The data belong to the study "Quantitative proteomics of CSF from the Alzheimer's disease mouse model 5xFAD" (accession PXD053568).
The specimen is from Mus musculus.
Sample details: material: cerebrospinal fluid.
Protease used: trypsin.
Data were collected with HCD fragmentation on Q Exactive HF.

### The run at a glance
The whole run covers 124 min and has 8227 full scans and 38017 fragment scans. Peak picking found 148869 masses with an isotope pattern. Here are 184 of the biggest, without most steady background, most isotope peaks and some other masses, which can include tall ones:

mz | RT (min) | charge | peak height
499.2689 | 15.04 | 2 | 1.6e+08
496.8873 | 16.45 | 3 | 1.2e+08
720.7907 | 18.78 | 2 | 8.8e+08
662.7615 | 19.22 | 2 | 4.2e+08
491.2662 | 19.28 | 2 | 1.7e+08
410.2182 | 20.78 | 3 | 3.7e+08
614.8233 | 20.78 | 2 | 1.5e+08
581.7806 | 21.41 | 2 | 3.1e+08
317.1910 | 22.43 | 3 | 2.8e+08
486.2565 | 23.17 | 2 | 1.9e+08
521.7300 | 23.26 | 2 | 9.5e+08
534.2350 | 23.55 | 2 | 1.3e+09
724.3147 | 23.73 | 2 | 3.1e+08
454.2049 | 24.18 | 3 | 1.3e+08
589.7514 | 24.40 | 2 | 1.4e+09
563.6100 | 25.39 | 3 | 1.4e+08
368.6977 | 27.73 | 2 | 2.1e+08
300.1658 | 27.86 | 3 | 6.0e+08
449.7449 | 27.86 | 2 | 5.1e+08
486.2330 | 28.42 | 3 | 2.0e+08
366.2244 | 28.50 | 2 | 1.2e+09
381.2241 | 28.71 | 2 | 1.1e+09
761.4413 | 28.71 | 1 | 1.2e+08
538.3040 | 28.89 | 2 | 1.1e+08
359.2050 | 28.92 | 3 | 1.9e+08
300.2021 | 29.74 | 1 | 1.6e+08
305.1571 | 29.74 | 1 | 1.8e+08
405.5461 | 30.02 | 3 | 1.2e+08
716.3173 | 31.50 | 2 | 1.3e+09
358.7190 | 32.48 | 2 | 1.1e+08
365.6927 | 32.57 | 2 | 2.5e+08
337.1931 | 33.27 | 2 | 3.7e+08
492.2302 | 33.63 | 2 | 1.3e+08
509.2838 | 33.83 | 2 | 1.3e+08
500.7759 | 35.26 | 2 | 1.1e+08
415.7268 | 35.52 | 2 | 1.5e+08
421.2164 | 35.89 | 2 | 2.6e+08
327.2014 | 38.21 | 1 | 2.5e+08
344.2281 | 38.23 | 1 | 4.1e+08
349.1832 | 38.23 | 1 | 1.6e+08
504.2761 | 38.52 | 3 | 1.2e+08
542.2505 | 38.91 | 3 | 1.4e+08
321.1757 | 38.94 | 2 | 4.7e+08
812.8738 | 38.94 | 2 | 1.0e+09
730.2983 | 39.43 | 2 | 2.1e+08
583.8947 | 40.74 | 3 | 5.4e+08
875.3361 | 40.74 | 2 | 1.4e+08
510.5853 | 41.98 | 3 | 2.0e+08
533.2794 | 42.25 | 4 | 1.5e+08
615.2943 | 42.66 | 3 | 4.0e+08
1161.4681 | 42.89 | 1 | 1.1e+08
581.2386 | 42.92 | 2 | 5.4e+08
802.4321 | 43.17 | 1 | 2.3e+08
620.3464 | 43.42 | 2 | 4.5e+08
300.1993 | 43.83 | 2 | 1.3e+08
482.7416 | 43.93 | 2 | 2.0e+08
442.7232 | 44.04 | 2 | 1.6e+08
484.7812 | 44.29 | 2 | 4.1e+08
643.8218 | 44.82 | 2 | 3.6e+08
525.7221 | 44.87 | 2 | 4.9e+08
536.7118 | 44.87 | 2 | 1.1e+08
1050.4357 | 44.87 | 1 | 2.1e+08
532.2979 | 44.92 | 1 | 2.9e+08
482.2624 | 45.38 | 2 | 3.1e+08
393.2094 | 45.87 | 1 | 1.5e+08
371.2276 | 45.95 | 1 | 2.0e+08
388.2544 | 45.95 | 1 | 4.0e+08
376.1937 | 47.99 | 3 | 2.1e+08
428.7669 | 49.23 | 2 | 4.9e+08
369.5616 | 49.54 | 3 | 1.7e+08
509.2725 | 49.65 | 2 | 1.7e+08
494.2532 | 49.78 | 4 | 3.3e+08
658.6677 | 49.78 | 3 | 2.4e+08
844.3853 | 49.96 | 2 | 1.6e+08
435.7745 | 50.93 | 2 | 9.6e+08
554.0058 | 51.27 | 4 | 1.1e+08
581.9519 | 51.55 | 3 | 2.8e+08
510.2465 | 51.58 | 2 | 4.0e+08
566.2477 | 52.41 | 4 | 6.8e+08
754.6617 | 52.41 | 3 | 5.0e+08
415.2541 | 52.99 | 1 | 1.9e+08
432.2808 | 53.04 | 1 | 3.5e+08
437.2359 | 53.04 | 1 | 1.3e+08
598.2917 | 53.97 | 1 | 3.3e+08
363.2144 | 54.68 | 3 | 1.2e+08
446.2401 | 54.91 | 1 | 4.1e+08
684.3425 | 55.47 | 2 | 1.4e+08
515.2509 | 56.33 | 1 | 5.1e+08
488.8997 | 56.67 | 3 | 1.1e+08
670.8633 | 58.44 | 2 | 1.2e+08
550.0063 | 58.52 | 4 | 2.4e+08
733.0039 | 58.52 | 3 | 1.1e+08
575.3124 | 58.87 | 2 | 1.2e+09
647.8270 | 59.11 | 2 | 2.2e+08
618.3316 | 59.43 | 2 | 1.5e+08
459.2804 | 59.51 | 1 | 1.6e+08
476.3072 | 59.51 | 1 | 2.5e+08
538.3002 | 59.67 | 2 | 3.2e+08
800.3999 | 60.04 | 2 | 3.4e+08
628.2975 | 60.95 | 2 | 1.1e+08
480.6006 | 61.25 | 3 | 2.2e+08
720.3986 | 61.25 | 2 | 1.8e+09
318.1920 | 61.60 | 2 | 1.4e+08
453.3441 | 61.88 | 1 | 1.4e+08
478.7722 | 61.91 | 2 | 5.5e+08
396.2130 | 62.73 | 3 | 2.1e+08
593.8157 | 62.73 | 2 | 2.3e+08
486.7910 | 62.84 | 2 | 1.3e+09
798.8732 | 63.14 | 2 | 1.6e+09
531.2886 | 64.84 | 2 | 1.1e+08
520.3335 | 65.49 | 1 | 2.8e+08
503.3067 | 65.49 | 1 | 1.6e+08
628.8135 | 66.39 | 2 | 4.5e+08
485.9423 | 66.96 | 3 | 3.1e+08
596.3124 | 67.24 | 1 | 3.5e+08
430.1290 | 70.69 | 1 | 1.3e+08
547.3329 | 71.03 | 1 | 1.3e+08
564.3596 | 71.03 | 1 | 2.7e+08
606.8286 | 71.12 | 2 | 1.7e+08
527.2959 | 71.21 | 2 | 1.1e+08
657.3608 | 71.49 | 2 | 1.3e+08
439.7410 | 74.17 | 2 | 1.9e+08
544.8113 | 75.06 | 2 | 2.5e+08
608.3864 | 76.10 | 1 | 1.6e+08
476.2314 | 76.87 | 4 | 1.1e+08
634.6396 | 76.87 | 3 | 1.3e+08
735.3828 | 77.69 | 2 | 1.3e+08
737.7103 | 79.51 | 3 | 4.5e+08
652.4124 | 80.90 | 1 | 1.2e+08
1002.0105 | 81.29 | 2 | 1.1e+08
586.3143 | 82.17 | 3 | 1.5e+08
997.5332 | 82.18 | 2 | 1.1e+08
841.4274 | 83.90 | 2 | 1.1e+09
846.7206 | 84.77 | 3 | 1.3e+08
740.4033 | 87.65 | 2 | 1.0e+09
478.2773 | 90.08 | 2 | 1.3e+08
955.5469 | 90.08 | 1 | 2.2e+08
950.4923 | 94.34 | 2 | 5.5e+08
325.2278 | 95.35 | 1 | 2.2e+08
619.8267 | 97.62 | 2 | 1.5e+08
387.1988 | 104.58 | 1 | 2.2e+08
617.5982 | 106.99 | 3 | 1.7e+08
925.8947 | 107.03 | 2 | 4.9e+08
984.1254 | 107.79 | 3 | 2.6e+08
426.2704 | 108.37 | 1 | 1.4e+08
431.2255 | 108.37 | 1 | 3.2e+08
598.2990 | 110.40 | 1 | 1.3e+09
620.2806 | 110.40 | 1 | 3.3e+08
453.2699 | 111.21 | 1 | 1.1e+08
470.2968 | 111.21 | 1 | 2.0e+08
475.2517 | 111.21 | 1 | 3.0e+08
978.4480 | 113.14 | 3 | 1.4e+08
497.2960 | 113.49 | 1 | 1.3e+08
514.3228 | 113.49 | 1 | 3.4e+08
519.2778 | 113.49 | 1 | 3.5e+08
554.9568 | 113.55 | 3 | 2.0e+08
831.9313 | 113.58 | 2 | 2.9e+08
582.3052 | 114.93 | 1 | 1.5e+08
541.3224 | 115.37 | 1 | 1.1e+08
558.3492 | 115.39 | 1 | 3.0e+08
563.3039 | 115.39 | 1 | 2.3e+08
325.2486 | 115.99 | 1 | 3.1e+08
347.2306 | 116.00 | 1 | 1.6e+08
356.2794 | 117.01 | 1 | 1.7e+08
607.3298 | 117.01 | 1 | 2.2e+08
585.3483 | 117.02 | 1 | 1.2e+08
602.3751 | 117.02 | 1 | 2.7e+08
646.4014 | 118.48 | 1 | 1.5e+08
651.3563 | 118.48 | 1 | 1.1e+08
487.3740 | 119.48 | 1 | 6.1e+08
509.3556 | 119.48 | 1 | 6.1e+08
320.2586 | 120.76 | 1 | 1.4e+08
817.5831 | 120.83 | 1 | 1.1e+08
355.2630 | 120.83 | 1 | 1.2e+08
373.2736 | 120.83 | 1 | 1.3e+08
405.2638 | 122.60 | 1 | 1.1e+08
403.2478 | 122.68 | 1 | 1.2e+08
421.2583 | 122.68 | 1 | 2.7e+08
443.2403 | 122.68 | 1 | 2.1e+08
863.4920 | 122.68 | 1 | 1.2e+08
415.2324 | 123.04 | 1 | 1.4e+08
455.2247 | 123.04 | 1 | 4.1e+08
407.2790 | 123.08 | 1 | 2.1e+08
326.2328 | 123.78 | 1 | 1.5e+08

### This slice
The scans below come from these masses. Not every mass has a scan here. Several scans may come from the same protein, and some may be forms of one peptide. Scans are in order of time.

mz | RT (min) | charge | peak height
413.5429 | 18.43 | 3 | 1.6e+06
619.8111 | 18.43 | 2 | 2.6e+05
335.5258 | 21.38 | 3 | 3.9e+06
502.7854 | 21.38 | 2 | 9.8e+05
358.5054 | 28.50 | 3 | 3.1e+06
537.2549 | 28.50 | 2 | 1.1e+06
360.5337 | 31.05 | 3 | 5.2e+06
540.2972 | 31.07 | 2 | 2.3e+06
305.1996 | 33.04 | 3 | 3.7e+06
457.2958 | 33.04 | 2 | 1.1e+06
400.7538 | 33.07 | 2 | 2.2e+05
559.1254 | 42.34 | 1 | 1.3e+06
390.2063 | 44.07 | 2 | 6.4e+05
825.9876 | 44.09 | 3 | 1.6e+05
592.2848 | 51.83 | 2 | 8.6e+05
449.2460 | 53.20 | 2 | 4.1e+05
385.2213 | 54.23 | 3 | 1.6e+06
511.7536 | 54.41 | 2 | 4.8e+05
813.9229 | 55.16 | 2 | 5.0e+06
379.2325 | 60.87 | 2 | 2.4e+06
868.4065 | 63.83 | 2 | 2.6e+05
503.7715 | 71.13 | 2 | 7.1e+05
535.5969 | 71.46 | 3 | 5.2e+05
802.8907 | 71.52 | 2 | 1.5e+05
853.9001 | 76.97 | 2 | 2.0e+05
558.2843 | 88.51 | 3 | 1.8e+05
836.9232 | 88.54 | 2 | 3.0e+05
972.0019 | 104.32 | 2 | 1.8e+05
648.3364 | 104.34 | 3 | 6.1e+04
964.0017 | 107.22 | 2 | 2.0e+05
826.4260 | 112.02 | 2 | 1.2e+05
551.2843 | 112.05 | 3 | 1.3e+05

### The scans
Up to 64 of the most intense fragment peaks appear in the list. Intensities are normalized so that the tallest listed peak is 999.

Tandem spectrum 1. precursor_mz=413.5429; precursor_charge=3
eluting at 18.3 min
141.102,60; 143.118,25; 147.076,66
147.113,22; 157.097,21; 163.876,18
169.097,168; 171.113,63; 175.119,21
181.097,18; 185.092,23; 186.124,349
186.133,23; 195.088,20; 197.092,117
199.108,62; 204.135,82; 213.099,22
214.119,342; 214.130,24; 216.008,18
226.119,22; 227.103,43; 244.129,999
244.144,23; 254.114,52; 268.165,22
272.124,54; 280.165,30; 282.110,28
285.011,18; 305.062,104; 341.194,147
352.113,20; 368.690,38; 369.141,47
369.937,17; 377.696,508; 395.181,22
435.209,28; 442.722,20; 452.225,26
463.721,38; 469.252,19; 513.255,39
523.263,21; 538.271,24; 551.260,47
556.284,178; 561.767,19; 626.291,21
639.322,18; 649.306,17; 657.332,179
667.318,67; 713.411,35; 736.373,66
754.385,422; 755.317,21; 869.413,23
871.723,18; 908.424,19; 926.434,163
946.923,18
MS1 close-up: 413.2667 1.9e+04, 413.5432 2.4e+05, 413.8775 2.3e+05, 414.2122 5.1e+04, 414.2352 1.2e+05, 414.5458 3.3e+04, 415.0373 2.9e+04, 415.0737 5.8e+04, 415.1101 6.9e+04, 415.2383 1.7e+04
Assignment: VNVGDPTSQHGK
Confidence: 99%
Source protein: Complement C2 (Gm20547, B8JJN0)
Interpreted peaks: 147.11 (y1), 157.10 (int(VG)), 171.11 (int(PT-CO)), 181.10 (int(PT-H2O)), 186.12 (a2), 195.09 (int(HG)), 197.09 (b2-NH3), 199.11 (int(PT)), 204.14 (y2), 214.12 (b2), 272.12 (int(VGD)), 341.19 (y3), 368.69 (y7-H2O^2+), 377.70 (y7^2+), 435.21 (y8^2+), 452.23 (y4-NH3), 463.72 (y9^2+), 469.25 (y4), 513.26 (y10^2+), 538.27 (y5-H2O), 551.26 (int(PTSQH)), 556.28 (y5), 561.77 (y11-NH3^2+), 639.32 (y6-H2O), 657.33 (y6), 736.37 (y7-H2O), 754.39 (y7), 869.41 (y8), 908.42 (y9-H2O), 926.43 (y9)

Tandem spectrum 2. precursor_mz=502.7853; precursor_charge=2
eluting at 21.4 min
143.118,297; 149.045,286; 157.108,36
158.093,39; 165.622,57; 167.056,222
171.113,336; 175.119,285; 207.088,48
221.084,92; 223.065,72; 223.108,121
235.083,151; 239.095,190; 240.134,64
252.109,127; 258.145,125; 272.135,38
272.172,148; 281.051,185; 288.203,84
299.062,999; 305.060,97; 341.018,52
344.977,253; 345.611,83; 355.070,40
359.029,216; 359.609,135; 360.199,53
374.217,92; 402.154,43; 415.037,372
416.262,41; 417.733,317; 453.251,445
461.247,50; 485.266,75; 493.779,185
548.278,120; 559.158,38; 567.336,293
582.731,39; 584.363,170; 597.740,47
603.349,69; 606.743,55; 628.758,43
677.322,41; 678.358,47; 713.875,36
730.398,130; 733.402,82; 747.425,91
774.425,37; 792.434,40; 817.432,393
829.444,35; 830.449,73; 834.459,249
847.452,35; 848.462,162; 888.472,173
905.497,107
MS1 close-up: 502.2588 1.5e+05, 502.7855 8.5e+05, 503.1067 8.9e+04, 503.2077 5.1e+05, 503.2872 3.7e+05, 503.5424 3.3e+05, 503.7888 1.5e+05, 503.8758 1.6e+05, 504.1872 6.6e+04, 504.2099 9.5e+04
Assignment: VASYGVRPR
Confidence: 99%
Source protein: Complement C2 (Gm20547, B8JJN0)
Interpreted peaks: 143.12 (a2), 157.11 (y1-H2O), 158.09 (y1-NH3), 171.11 (b2), 175.12 (y1), 240.13 (b3-H2O), 258.15 (b3), 272.17 (y2), 374.22 (y6^2+), 417.73 (y7^2+), 453.25 (y8^2+), 493.78 (precursor-H2O^2+), 567.34 (y5-NH3), 584.36 (y5), 730.40 (y6-NH3), 733.40 (b7), 747.43 (y6), 817.43 (y7-NH3), 830.45 (b8), 834.46 (y7), 888.47 (y8-NH3), 905.50 (y8)

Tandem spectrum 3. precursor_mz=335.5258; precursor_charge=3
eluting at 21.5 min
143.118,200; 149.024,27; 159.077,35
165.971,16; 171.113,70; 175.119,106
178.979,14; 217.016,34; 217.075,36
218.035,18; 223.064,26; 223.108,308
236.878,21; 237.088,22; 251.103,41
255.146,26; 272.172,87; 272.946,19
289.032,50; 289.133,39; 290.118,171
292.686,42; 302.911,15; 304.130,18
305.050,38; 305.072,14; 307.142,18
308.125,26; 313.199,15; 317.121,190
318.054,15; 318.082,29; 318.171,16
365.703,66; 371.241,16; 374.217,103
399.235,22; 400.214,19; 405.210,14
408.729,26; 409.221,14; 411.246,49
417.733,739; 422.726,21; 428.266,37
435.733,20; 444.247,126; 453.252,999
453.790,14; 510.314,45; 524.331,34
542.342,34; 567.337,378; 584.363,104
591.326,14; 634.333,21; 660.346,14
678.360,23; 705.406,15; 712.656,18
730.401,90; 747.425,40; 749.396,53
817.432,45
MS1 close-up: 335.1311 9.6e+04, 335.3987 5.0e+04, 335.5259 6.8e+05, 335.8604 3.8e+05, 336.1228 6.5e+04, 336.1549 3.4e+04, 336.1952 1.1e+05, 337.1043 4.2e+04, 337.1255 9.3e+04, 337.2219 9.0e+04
Same neutral mass as scan 2, at another charge and at about the same time. The peaks in common include scan 2's b2, y1, y2, y5, y6, y6^2+, y7^2+ and y8^2+.
Assignment: VASYGVRPR
Confidence: 99%
Source protein: Complement C2 (Gm20547, B8JJN0)
Interpreted peaks: 143.12 (a2), 159.08 (int(AS)), 171.11 (b2), 175.12 (y1), 223.11 (int(SY-CO)), 251.10 (int(SY)), 255.15 (y2-NH3), 272.17 (y2), 292.69 (y5^2+), 308.13 (int(SYG)), 313.20 (int(GVR)), 365.70 (y6-NH3^2+), 374.22 (y6^2+), 408.73 (y7-H2O^2+), 409.22 (y7-NH3^2+), 411.25 (y3-NH3), 417.73 (y7^2+), 444.25 (y8-H2O^2+), 453.25 (y8^2+), 510.31 (y4-NH3), 567.34 (y5-NH3), 584.36 (y5), 730.40 (y6-NH3), 747.43 (y6), 817.43 (y7-NH3)

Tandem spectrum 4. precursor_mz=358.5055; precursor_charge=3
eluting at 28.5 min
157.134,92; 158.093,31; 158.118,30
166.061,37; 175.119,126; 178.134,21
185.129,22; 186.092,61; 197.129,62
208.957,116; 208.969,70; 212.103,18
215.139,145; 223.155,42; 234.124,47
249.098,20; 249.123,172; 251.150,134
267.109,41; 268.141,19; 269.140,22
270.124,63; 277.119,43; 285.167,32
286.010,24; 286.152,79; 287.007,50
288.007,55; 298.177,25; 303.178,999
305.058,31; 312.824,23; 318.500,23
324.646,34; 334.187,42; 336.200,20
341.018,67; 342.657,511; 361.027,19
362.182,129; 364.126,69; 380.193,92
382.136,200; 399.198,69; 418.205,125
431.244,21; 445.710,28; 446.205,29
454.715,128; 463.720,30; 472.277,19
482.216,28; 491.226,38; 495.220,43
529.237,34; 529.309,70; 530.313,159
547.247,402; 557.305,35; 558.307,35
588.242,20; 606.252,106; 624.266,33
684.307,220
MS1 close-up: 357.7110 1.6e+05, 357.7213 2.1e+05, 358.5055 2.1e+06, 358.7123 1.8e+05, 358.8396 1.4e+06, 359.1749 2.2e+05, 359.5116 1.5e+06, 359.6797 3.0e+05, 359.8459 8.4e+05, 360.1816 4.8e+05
Assignment: FELHEDQR
Confidence: 99%
Source protein: Meteorin (Metrn, Q8C1Q4)
Interpreted peaks: 158.09 (y1-NH3), 175.12 (y1), 223.16 (int(LH-CO)), 249.10 (int(HE-H2O)), 249.12 (a2), 251.15 (int(LH)), 267.11 (int(HE)), 277.12 (b2), 285.17 (y2-H2O), 286.15 (y2-NH3), 303.18 (y2), 342.66 (y5^2+), 362.18 (int(ELH-H2O)), 364.13 (int(HED-H2O)), 380.19 (int(ELH)), 382.14 (int(HED)), 399.20 (y6^2+), 418.21 (y3), 454.72 (y7-H2O^2+), 463.72 (y7^2+), 495.22 (int(LHED)), 529.24 (y4-H2O), 547.25 (y4), 684.31 (y5)

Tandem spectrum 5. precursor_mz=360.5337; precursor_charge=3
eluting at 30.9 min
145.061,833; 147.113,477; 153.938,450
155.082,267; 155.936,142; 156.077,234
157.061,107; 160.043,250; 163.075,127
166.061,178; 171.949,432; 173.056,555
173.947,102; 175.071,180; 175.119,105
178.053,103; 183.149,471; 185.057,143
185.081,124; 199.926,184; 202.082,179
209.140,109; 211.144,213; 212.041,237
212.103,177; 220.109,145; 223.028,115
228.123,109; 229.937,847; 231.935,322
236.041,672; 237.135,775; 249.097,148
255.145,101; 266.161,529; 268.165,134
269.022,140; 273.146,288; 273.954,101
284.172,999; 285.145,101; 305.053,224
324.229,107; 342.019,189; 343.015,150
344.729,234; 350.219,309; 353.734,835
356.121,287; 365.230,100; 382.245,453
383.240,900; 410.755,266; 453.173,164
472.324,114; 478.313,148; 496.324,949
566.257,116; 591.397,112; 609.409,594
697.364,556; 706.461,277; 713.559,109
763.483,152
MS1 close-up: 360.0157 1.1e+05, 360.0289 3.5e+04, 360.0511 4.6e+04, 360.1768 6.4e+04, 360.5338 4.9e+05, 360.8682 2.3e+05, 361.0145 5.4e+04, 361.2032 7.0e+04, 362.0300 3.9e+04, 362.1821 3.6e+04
Assignment: GDSGGPLIVHK
Confidence: 99%
Source protein: Complement C2 (Gm20547, B8JJN0)
Interpreted peaks: 145.06 (a2), 147.11 (y1), 155.08 (int(GP)), 173.06 (b2), 183.15 (int(PL-CO)), 202.08 (int(SGG)), 209.14 (int(VH-CO)), 211.14 (int(PL)), 212.10 (int(GGP)), 237.14 (int(VH)), 266.16 (y2-H2O), 268.17 (int(GPL)), 284.17 (y2), 324.23 (int(PLI)), 350.22 (int(IVH)), 353.73 (y6^2+), 356.12 (b5-H2O), 365.23 (y3-H2O), 382.25 (y7^2+), 383.24 (y3), 410.76 (y8^2+), 453.17 (b6-H2O), 478.31 (y4-H2O), 496.32 (y4), 566.26 (b7-H2O), 609.41 (y5), 706.46 (y6), 763.48 (y7)

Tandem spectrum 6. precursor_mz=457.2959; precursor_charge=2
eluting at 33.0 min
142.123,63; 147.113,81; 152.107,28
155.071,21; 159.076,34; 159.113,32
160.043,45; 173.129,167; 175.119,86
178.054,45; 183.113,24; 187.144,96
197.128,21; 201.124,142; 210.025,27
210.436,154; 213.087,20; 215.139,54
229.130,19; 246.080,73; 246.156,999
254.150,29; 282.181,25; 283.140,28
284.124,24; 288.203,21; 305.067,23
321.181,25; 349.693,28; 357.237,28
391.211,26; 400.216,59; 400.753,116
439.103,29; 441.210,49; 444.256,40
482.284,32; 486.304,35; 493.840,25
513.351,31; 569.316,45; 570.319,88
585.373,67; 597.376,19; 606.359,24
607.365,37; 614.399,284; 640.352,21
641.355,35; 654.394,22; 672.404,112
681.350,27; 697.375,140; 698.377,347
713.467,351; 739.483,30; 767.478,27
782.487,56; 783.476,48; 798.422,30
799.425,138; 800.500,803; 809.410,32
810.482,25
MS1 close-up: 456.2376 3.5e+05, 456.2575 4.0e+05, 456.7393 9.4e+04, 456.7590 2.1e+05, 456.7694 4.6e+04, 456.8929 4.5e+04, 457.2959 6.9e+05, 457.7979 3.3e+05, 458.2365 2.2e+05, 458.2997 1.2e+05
Assignment: ISVTRPLK
Confidence: 99%
Source protein: Complement C2 (Gm20547, B8JJN0)
Interpreted peaks: 147.11 (y1), 173.13 (a2), 183.11 (b2-H2O), 201.12 (b2), 282.18 (b3-H2O), 357.24 (y6^2+), 400.75 (y7^2+), 444.26 (int(SVTR)), 513.35 (y4), 597.38 (y5-NH3), 614.40 (y5), 654.39 (b6), 713.47 (y6), 739.48 (a7), 767.48 (b7), 782.49 (y7-H2O), 783.48 (y7-NH3), 800.50 (y7)

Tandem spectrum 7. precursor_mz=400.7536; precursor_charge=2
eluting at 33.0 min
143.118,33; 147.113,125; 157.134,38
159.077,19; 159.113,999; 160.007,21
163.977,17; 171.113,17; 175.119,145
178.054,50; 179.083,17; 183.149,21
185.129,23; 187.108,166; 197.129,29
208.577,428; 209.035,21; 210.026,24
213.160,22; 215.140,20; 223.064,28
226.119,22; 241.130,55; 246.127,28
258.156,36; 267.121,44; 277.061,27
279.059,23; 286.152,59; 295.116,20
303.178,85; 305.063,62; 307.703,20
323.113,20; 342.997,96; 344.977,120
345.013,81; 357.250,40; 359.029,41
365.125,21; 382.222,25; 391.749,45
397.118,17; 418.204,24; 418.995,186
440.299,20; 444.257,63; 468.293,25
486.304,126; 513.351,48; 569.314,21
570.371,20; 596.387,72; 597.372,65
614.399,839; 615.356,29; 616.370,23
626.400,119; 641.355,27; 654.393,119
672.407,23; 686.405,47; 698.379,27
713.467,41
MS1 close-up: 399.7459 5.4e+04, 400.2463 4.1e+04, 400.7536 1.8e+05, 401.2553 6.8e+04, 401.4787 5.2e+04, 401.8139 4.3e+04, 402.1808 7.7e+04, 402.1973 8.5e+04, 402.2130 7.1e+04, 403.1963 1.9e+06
Compared with scan 6, this peptide measures about 113.08 Da lighter. The two peak together, so the shorter may have broken off the longer in the ion source. Shared peaks include that scan's y1, y4, y5 and y6. Shifted by that mass: that scan's b7 to 654.39 (b6 here).
Assignment: SVTRPLK
Confidence: 95%
Source protein: Complement C2 (Gm20547, B8JJN0)
Interpreted peaks: 147.11 (y1), 159.11 (a2), 187.11 (b2), 258.16 (int(TR)), 307.70 (y5^2+), 357.25 (y3), 391.75 (precursor-H2O^2+), 444.26 (b4), 468.29 (int(TRPL)), 513.35 (y4), 596.39 (y5-H2O), 597.37 (y5-NH3), 614.40 (y5), 626.40 (a6), 654.39 (b6), 713.47 (y6)

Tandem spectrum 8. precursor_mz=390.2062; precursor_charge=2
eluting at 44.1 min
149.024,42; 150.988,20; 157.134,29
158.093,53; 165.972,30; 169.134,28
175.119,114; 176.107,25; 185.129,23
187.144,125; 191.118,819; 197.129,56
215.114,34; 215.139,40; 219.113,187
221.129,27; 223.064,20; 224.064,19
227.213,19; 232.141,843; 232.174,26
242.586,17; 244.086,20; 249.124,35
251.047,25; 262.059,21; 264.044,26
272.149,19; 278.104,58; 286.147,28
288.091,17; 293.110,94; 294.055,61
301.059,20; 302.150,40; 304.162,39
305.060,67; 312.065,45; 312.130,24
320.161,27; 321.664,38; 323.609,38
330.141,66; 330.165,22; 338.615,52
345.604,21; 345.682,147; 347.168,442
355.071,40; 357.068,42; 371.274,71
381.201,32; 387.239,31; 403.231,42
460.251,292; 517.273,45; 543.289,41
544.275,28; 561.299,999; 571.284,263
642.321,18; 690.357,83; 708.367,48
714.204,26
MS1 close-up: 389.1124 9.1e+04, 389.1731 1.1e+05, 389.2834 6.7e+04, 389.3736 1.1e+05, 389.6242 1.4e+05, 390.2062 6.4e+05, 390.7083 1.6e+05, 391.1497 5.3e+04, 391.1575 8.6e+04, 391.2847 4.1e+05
Assignment: AFTLDGR
Confidence: 99%
Source protein: Soluble calcium-activated nucleotidase 1 (Cant1, Q8VCF1)
Interpreted peaks: 158.09 (y1-NH3), 175.12 (y1), 187.14 (int(TL-CO)), 191.12 (a2), 197.13 (int(TL-H2O)), 215.11 (y2-NH3), 215.14 (int(TL)), 219.11 (b2), 221.13 (int(FT-CO)), 232.14 (y2), 249.12 (int(FT)), 272.15 (y5-H2O^2+), 302.15 (b3-H2O), 320.16 (b3), 330.14 (y3-NH3), 330.17 (int(TLD)), 345.68 (y6-H2O^2+), 347.17 (y3), 381.20 (precursor-H2O^2+), 460.25 (y4), 543.29 (y5-H2O), 544.28 (y5-NH3), 561.30 (y5), 690.36 (y6-H2O), 708.37 (y6)

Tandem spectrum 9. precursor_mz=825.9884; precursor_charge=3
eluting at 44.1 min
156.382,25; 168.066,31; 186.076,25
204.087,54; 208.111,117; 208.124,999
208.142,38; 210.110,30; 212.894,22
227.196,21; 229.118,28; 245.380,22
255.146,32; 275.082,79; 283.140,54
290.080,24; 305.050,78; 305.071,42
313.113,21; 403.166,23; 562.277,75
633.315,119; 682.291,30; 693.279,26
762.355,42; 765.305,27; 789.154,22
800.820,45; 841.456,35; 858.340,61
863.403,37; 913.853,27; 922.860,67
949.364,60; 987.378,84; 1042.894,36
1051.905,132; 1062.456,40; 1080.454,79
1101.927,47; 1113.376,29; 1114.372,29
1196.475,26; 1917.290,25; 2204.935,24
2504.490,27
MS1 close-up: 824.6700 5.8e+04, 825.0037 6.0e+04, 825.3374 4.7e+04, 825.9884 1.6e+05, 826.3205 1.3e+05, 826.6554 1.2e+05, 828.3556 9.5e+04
Assignment: GGC(+57.02)VEEEDAGSPADGC(+57.02)TEAGGC(+57.02)LR, carrying a sodium ion in place of a proton (+21.982 Da) at an undetermined site
Confidence: 90%
Source protein: Insulin-like growth factor-binding protein 6 (Igfbp6, P47880)
Interpreted peaks: 275.08 (b3), 562.28 (y5), 633.32 (y6), 693.28 (y13^2+), 762.36 (y7), 765.31 (y15^2+), 800.82 (y16^2+), 858.34 (y17^2+), 863.40 (y8), 913.85 (y18-H2O^2+), 922.86 (y18^2+), 987.38 (y19^2+), 1042.89 (y20-H2O^2+), 1051.91 (y20^2+), 1062.46 (y10-H2O), 1080.45 (y10)

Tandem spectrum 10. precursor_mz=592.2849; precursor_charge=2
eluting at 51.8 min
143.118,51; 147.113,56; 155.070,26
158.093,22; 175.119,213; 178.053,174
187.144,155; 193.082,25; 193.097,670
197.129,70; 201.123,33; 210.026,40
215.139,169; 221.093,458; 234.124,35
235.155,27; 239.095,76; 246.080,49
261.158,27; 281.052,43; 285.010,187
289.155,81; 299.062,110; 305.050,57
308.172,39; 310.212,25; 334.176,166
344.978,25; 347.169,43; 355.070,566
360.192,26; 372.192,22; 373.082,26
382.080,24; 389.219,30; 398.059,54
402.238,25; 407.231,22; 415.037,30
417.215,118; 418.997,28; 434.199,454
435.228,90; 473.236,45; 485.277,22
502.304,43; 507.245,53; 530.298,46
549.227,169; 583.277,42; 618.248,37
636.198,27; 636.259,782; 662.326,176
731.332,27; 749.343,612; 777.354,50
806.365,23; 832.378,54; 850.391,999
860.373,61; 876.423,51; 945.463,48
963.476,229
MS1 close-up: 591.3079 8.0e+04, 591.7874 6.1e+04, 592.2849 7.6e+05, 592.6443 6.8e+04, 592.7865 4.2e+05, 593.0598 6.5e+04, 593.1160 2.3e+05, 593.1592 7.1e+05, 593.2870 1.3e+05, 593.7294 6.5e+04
Assignment: GYLTLSDSGDR
Confidence: 99%
Source protein: Soluble calcium-activated nucleotidase 1 (Cant1, Q8VCF1)
Interpreted peaks: 158.09 (y1-NH3), 175.12 (y1), 187.14 (int(LT-CO)), 193.10 (a2), 197.13 (int(LT-H2O)), 201.12 (int(LS)), 215.14 (int(LT)), 221.09 (b2), 334.18 (b3), 347.17 (y3), 407.23 (a4), 417.22 (b4-H2O), 434.20 (y4), 435.23 (b4), 473.24 (y9-H2O^2+), 530.30 (b5-H2O), 549.23 (y5), 583.28 (precursor-H2O^2+), 618.25 (y6-H2O), 636.26 (y6), 731.33 (y7-H2O), 749.34 (y7), 832.38 (y8-H2O), 850.39 (y8), 945.46 (y9-H2O), 963.48 (y9)

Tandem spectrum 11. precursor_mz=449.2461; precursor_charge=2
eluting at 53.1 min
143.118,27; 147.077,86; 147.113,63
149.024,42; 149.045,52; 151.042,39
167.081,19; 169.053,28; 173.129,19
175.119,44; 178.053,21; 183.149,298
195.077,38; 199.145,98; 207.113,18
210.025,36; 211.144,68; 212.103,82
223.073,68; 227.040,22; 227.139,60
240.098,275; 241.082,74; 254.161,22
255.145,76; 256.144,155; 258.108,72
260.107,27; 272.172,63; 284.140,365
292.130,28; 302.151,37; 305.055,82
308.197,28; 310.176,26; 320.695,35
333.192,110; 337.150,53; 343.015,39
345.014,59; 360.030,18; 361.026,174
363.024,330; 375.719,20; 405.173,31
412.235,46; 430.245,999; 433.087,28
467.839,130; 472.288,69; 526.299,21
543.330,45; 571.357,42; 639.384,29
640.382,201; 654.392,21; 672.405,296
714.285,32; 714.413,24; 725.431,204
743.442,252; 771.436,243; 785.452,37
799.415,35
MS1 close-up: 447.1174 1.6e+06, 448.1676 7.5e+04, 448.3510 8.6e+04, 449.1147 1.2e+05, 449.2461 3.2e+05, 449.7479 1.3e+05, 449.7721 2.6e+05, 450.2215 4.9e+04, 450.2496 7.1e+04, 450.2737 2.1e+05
Assignment: EQPIPWK
Confidence: 99%
Source protein: SREBP regulating gene protein (Spring1, Q8BTG6)
Interpreted peaks: 147.11 (y1), 240.10 (b2-H2O), 241.08 (b2-NH3), 258.11 (b2), 308.20 (int(PIP)), 320.70 (y5^2+), 333.19 (y2), 337.15 (b3-H2O), 412.24 (y3-H2O), 430.25 (y3), 526.30 (y4-NH3), 543.33 (y4), 640.38 (y5)

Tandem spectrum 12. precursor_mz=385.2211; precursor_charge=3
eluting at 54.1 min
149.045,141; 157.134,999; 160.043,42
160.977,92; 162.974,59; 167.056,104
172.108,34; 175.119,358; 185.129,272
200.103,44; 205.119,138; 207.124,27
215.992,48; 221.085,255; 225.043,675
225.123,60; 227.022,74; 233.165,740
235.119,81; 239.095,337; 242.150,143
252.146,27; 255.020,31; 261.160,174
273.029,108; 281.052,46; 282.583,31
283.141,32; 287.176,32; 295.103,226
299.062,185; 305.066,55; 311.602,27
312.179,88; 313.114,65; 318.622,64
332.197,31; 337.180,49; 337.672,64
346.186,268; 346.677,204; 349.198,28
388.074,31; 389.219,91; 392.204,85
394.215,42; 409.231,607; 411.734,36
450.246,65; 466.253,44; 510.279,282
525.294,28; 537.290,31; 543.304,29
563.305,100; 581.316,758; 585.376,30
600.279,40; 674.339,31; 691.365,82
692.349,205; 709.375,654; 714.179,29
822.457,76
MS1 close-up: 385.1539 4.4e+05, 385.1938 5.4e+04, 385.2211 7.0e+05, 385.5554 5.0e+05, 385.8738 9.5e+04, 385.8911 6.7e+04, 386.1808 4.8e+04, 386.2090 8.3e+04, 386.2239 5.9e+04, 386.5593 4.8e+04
Assignment: ALFLQATPHR
Confidence: 99%
Source protein: Meteorin (Metrn, Q8C1Q4)
Interpreted peaks: 157.13 (a2), 172.11 (int(QA-CO)), 175.12 (y1), 185.13 (b2), 200.10 (int(QA)), 205.12 (y3^2+), 207.12 (int(PH-CO)), 233.17 (int(LF-CO)), 235.12 (int(PH)), 242.15 (int(LQ)), 261.16 (int(LF)), 312.18 (y2), 332.20 (b3), 346.19 (y6-H2O^2+), 346.68 (y6-NH3^2+), 389.22 (int(FLQ)), 392.20 (y3-NH3), 409.23 (y3), 411.73 (y7^2+), 510.28 (y4), 563.31 (y5-H2O), 581.32 (y5), 691.37 (y6-H2O), 692.35 (y6-NH3), 709.38 (y6), 822.46 (y7)

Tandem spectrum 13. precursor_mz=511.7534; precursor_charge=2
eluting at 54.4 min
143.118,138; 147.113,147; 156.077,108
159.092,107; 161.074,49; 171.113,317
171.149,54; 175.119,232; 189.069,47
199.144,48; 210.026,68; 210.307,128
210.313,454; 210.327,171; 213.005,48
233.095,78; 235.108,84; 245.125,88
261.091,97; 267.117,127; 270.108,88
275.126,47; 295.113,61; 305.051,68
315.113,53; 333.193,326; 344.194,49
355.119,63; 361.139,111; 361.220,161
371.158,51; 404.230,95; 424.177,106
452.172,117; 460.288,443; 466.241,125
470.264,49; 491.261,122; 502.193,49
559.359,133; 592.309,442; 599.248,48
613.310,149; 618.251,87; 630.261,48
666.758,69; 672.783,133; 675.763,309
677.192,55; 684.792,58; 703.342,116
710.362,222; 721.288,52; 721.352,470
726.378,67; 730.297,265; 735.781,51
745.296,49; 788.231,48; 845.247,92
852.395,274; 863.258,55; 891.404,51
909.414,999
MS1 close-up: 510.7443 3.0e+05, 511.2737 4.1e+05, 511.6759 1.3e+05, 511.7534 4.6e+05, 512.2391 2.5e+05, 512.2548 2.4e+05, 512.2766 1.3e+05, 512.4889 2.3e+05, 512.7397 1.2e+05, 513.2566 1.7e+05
Assignment: LGMETSAWK
Confidence: 99%
Source protein: Complement C2 (Gm20547, B8JJN0)
Interpreted peaks: 143.12 (a2), 147.11 (y1), 159.09 (immonium W), 171.11 (b2), 333.19 (y2), 404.23 (y3), 491.26 (y4), 592.31 (y5), 703.34 (y6-H2O), 721.35 (y6), 852.40 (y7), 891.40 (y8-H2O), 909.41 (y8)

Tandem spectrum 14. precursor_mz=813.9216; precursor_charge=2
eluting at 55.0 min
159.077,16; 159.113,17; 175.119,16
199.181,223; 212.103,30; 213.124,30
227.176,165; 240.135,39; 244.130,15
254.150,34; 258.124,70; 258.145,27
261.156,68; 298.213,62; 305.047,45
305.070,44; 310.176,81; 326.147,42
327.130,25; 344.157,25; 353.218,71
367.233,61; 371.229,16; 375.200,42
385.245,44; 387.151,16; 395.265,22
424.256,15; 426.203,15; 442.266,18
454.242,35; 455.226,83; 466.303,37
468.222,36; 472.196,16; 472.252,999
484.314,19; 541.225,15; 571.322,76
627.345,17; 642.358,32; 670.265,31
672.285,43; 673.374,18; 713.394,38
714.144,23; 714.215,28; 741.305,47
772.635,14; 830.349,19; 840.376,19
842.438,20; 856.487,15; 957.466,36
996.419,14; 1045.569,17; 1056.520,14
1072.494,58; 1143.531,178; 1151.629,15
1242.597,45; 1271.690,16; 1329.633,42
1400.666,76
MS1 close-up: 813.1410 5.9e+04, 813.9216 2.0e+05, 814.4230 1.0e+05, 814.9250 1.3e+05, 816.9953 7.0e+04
Assignment: LIASVADDEAAVPNNK
Confidence: 99%
Source protein: L-lactate dehydrogenase B chain (Ldhb, P16125)
Interpreted peaks: 159.08 (int(AS)), 199.18 (a2), 212.10 (int(PN)), 227.18 (b2), 240.14 (int(ASV-H2O)), 244.13 (y2-NH3), 258.15 (int(ASV)), 261.16 (y2), 298.21 (b3), 326.15 (int(PNN)), 367.23 (b4-H2O), 371.23 (int(IASV)), 375.20 (y3), 385.25 (b4), 387.15 (int(DEAA)), 454.24 (y4-H2O), 455.23 (y4-NH3), 466.30 (b5-H2O), 472.25 (y4), 484.31 (b5), 571.32 (y5), 642.36 (y6), 713.39 (y7), 842.44 (y8), 957.47 (y9), 1056.52 (b11), 1072.49 (y10), 1143.53 (y11), 1242.60 (y12), 1329.63 (y13), 1400.67 (y14)

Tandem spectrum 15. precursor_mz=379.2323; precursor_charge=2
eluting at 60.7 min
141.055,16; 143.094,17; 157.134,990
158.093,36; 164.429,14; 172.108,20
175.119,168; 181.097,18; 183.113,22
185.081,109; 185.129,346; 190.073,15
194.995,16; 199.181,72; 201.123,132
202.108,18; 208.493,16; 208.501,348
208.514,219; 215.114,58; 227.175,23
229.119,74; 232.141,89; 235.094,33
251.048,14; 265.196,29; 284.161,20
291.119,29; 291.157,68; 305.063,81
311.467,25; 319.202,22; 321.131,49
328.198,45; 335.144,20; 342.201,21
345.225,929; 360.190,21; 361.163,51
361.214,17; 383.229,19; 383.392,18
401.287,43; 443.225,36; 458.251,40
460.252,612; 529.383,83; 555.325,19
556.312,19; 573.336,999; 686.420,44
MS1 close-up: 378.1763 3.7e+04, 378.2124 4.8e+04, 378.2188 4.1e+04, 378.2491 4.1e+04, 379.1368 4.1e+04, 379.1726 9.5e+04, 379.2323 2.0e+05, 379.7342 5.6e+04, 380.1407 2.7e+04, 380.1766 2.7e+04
Assignment: ALLDIGR
Confidence: 99%
Source protein: Complement C2 (Gm20547, B8JJN0)
Interpreted peaks: 157.13 (a2), 158.09 (y1-NH3), 175.12 (y1), 185.13 (b2), 199.18 (int(LL-CO)), 201.12 (int(LD-CO)), 215.11 (y2-NH3), 227.18 (int(LL)), 229.12 (int(LD)), 232.14 (y2), 328.20 (y3-NH3), 342.20 (int(LLD)), 345.23 (y3), 443.23 (y4-NH3), 460.25 (y4), 555.33 (y5-H2O), 556.31 (y5-NH3), 573.34 (y5), 686.42 (y6)

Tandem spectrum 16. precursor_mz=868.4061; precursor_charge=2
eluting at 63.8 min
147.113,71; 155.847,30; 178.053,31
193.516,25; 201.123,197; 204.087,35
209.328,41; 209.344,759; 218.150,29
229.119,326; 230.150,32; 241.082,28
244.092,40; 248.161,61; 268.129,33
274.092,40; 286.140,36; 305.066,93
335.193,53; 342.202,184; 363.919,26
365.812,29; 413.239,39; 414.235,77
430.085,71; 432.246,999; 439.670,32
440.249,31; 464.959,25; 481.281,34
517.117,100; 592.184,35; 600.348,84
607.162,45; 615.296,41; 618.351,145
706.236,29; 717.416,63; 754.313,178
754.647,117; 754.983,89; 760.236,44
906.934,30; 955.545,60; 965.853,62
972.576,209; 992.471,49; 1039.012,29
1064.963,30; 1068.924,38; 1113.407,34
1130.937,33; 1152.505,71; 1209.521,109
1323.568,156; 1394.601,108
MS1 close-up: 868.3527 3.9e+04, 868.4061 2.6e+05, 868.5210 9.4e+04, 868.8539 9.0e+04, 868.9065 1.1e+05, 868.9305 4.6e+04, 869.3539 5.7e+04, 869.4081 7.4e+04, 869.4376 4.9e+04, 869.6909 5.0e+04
Assignment: DLLANGC(+57.02)C(+57.02)DVSVPSTK
Confidence: 99%
Source protein: SREBP regulating gene protein (Spring1, Q8BTG6)
Interpreted peaks: 147.11 (y1), 201.12 (a2), 229.12 (b2), 230.15 (y2-H2O), 248.16 (y2), 268.13 (int(PST-H2O)), 286.14 (int(PST)), 335.19 (y3), 342.20 (b3), 413.24 (b4), 414.24 (y4-H2O), 432.25 (y4), 618.35 (y6), 717.42 (y7), 992.47 (y9), 1152.51 (y10), 1209.52 (y11), 1323.57 (y12), 1394.60 (y13)

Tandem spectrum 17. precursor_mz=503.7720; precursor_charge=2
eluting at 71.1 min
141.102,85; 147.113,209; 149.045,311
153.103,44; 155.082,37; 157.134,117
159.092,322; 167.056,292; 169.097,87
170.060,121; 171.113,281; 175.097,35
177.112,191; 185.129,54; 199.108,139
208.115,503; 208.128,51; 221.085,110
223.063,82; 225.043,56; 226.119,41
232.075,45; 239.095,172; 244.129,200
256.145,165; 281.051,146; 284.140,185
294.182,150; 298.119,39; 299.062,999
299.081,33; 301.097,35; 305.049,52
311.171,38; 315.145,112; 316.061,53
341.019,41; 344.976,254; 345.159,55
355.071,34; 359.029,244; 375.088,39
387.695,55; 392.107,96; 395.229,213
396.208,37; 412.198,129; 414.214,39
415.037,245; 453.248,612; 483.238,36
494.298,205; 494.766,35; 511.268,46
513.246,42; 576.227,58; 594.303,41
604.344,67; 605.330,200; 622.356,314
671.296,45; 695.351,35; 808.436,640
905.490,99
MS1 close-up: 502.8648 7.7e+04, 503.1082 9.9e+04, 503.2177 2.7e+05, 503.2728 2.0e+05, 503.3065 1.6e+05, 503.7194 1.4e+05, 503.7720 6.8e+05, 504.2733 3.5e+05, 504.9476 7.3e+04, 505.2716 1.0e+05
Assignment: TPWQVTFK
Confidence: 99%
Source protein: Complement C2 (Gm20547, B8JJN0)
Interpreted peaks: 147.11 (y1), 159.09 (immonium W), 171.11 (a2), 199.11 (b2), 294.18 (y2), 395.23 (y3), 396.21 (y6-NH3^2+), 412.20 (int(PWQ)), 414.21 (int(WQV)), 453.25 (y7^2+), 494.30 (y4), 494.77 (precursor-H2O^2+), 511.27 (int(PWQV)), 513.25 (b4), 594.30 (b5-H2O), 604.34 (y5-H2O), 605.33 (y5-NH3), 622.36 (y5), 695.35 (b6-H2O), 808.44 (y6), 905.49 (y7)

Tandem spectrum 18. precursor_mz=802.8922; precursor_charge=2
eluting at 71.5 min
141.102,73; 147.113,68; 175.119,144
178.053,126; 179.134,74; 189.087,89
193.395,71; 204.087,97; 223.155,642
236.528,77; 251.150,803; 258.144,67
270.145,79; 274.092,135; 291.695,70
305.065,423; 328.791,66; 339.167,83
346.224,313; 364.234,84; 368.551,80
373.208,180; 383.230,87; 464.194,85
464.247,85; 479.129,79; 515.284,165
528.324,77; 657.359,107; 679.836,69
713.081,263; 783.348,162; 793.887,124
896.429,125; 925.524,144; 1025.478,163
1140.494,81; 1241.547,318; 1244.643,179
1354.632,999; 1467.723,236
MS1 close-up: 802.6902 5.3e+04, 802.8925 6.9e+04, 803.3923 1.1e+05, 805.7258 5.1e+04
Assignment: HLLTDELGYVC(+57.02)ER
Confidence: 99%
Source protein: SREBP regulating gene protein (Spring1, Q8BTG6)
Interpreted peaks: 175.12 (y1), 223.16 (a2), 251.15 (b2), 346.22 (b3-H2O), 364.23 (b3), 464.19 (y3), 783.35 (y6), 793.89 (precursor-H2O^2+), 896.43 (y7), 1025.48 (y8), 1140.49 (y9), 1241.55 (y10), 1354.63 (y11), 1467.72 (y12)

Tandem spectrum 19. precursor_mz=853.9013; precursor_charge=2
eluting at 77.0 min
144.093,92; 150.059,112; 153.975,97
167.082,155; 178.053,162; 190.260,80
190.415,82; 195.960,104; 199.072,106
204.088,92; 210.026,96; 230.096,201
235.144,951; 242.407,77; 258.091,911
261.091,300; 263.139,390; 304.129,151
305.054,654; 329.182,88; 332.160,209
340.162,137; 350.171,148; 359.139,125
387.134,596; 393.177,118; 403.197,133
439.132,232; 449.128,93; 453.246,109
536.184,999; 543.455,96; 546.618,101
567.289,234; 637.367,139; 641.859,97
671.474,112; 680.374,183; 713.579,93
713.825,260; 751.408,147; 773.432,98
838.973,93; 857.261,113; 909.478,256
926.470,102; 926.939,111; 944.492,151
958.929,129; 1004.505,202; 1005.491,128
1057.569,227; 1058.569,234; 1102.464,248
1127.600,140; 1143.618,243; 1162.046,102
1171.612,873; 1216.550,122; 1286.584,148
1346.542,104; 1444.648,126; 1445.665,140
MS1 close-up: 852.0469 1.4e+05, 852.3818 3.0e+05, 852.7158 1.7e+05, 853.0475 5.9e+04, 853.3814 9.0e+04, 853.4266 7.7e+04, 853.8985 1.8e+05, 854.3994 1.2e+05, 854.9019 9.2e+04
Assignment: VYSAALTTHLNPC(+57.02)EM
Confidence: 99%
Source protein: Meteorin (Metrn, Q8C1Q4)
Interpreted peaks: 150.06 (y1), 230.10 (int(PC(+57.02)-CO)), 235.14 (a2), 258.09 (int(PC(+57.02))), 261.09 (y2-H2O), 263.14 (b2), 332.16 (b3-H2O), 340.16 (int(TTH)), 350.17 (b3), 387.13 (int(PC(+57.02)E)), 393.18 (int(YSAA)), 403.20 (b4-H2O), 439.13 (y3), 453.25 (int(LTTH)), 536.18 (y4), 713.83 (y13-H2O^2+), 926.47 (b9-H2O), 944.49 (b9), 1057.57 (b10), 1058.57 (b10 iso1), 1102.46 (y9), 1143.62 (a11), 1171.61 (b11), 1286.58 (y11), 1444.65 (y13)

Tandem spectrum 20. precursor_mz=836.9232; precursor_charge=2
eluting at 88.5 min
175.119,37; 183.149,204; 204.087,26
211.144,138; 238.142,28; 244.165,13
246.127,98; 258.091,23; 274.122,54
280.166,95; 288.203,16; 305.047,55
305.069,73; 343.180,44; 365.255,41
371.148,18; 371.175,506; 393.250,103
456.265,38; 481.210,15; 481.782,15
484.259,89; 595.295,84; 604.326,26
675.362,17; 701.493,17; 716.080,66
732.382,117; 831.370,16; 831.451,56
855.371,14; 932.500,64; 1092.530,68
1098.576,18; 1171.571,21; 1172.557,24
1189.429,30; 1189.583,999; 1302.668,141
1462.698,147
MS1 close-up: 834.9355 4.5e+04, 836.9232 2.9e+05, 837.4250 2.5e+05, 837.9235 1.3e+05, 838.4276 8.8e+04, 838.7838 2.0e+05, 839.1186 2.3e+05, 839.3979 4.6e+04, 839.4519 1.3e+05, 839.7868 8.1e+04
Assignment: PIC(+57.02)LPC(+57.02)TVGANMALR
Confidence: 99%
Source protein: Complement C2 (Gm20547, B8JJN0)
Interpreted peaks: 175.12 (y1), 183.15 (a2), 211.14 (b2), 246.13 (int(IC(+57.02)-CO)), 258.09 (int(PC(+57.02))), 274.12 (int(IC(+57.02))), 288.20 (y2), 343.18 (a3), 371.18 (b3), 456.27 (a4), 484.26 (b4), 595.30 (y11^2+), 604.33 (y5), 675.36 (y6), 732.38 (y7), 831.45 (y8), 932.50 (y9), 1092.53 (y10), 1171.57 (y11-H2O), 1172.56 (y11-NH3), 1189.58 (y11), 1302.67 (y12), 1462.70 (y13)

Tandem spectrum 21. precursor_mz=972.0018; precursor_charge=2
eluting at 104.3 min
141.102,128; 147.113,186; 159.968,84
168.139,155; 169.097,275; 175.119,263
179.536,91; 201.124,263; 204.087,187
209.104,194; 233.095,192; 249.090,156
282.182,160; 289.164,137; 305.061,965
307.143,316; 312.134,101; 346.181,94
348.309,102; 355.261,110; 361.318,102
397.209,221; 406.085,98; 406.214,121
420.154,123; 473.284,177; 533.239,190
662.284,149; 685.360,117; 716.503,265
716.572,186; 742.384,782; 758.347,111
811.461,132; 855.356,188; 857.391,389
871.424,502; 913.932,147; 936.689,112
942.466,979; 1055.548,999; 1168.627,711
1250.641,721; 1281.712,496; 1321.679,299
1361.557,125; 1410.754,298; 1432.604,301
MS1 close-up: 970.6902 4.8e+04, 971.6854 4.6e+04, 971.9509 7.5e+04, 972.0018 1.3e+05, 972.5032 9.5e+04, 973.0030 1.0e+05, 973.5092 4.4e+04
Assignment: M(+15.99)TGNLELLLAEGPDLAGGR
Confidence: 99%
Source protein: Meteorin (Metrn, Q8C1Q4)
Interpreted peaks: 175.12 (y1), 249.09 (b2), 289.16 (y3), 397.21 (int(PDLA)), 420.15 (b4), 473.28 (y5), 533.24 (b5), 662.28 (b6), 685.36 (y7), 742.38 (y8), 758.35 (b7-NH3), 871.42 (y9), 942.47 (y10), 1055.55 (y11), 1168.63 (y12), 1281.71 (y13), 1410.75 (y14)

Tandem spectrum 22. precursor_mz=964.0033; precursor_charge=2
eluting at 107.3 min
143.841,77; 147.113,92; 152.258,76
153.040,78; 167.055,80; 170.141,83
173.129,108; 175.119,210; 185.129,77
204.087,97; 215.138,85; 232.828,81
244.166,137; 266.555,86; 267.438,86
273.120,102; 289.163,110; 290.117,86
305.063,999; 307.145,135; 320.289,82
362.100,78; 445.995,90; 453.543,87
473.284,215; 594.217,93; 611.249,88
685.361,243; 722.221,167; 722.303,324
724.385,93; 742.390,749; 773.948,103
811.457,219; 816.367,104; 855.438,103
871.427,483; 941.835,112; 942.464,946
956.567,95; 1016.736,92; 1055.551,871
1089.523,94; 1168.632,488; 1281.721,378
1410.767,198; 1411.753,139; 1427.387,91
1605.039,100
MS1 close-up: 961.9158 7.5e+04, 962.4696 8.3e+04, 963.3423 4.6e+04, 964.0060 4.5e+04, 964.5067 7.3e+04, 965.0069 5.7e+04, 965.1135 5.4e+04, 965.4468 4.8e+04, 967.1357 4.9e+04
Against scan 21, this peptide measures about 16.00 Da lighter. The peaks in common include scan 21's y7, y8, y9, y10, y11, y12, y13 and y14.
Assignment: MTGNLELLLAEGPDLAGGR
Confidence: 99%
Source protein: Meteorin (Metrn, Q8C1Q4)
Interpreted peaks: 175.12 (y1), 185.13 (int(LA)), 273.12 (int(TGN)), 289.16 (y3), 290.12 (b3), 473.28 (y5), 685.36 (y7), 742.39 (y8), 855.44 (b8-NH3), 871.43 (y9), 942.46 (y10), 1055.55 (y11), 1168.63 (y12), 1281.72 (y13), 1410.77 (y14)

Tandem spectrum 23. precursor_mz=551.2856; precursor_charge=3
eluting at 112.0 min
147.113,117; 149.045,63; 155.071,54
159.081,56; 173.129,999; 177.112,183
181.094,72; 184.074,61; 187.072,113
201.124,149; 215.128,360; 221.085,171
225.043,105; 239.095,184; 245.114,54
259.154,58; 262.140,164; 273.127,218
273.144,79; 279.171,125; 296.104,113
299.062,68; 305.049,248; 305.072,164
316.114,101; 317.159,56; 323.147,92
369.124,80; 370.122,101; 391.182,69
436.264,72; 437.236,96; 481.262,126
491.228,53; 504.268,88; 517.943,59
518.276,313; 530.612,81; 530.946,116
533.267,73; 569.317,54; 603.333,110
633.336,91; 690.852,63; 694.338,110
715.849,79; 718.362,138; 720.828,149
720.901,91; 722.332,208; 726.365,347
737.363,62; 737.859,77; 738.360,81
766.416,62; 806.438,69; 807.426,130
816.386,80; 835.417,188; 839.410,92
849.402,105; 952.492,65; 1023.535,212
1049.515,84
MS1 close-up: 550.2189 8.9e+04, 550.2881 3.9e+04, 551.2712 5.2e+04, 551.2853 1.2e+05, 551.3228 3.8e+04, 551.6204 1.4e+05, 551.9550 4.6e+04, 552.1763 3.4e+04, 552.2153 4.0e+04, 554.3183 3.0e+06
Assignment: SLADELALVDVLEDK + a sodium ion in place of a proton (+21.982 Da) (site open)
Confidence: 90%
Source protein: L-lactate dehydrogenase B chain (Ldhb, P16125)
Interpreted peaks: 147.11 (y1), 173.13 (a2), 201.12 (b2), 245.11 (y2-NH3), 262.14 (y2), 316.11 (int(ADE)), 391.18 (y3), 504.27 (y4), 603.33 (y5), 633.34 (y11^2+), 690.85 (y12^2+), 722.33 (y6-H2O), 726.37 (y13^2+), 839.41 (y7), 952.49 (y8), 1023.54 (y9), 1049.52 (b10)

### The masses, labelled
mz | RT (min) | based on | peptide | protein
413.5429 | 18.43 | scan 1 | VNVGDPTSQHGK | Complement C2 (B8JJN0)
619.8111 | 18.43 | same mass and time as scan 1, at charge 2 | VNVGDPTSQHGK | Complement C2 (B8JJN0)
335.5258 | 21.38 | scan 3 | VASYGVRPR | Complement C2 (B8JJN0)
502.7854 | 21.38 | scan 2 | VASYGVRPR | Complement C2 (B8JJN0)
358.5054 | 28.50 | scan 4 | FELHEDQR | Metrn
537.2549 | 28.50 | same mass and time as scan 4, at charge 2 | FELHEDQR | Metrn
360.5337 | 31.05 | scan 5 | GDSGGPLIVHK | Complement C2 (B8JJN0)
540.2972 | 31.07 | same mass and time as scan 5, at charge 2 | GDSGGPLIVHK | Complement C2 (B8JJN0)
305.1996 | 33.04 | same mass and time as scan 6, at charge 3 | ISVTRPLK | Complement C2 (B8JJN0)
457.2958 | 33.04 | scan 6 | ISVTRPLK | Complement C2 (B8JJN0)
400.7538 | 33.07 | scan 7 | SVTRPLK | Complement C2 (B8JJN0)
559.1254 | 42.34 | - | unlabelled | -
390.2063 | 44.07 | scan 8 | AFTLDGR | Cant1
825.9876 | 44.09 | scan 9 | GGC(+57.02)VEEEDAGSPADGC(+57.02)TEAGGC(+57.02)LR + a sodium ion in place of a proton (+21.982 Da) (site open) | Igfbp6
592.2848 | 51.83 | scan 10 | GYLTLSDSGDR | Cant1
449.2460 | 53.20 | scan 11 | EQPIPWK | Spring1
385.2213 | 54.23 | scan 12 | ALFLQATPHR | Metrn
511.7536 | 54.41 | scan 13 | LGMETSAWK | Complement C2 (B8JJN0)
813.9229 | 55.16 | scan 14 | LIASVADDEAAVPNNK | Ldhb
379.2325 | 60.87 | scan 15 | ALLDIGR | Complement C2 (B8JJN0)
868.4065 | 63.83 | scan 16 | DLLANGC(+57.02)C(+57.02)DVSVPSTK | Spring1
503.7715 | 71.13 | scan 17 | TPWQVTFK | Complement C2 (B8JJN0)
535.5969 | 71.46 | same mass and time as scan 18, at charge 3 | HLLTDELGYVC(+57.02)ER | Spring1
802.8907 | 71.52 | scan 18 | HLLTDELGYVC(+57.02)ER | Spring1
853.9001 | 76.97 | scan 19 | VYSAALTTHLNPC(+57.02)EM | Metrn
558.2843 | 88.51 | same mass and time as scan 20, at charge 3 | PIC(+57.02)LPC(+57.02)TVGANMALR | Complement C2 (B8JJN0)
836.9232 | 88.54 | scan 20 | PIC(+57.02)LPC(+57.02)TVGANMALR | Complement C2 (B8JJN0)
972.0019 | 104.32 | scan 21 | M(+15.99)TGNLELLLAEGPDLAGGR | Metrn
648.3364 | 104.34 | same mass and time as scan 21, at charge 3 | M(+15.99)TGNLELLLAEGPDLAGGR | Metrn
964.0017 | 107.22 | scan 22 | MTGNLELLLAEGPDLAGGR | Metrn
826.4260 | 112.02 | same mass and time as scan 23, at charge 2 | SLADELALVDVLEDK + a sodium ion in place of a proton (+21.982 Da) (site open) | Ldhb
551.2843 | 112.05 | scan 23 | SLADELALVDVLEDK with a sodium ion in place of a proton (+21.982 Da); the site is not settled | Ldhb

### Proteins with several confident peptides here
- Scans 1, 2, 3, 5, 6, 7, 13, 15, 17 and 20: 9 peptides of Complement C2 (Gm20547, B8JJN0). These scans cover residues 211-219, 332-339, 376-387, 435-449, 812-820, 919-925, 1011-1018 and 1209-1219 of its 1276 residues.
- Scans 4, 12, 19, 21 and 22: 4 peptides of Meteorin (Metrn, Q8C1Q4). These scans cover residues 97-115, 126-135, 146-153 and 274-288 of its 291 residues.
- Scans 8 and 10: 2 peptides of Soluble calcium-activated nucleotidase 1 (Cant1, Q8VCF1). These scans cover residues 134-144 and 378-384 of its 403 residues.
- Scans 11, 16 and 18: 3 peptides of SREBP regulating gene protein (Spring1, Q8BTG6). These scans cover residues 54-60, 83-95 and 97-112 of its 205 residues.
- Scans 14 and 23: 2 peptides of L-lactate dehydrogenase B chain (Ldhb, P16125). These scans cover residues 8-23 and 44-58 of its 334 residues.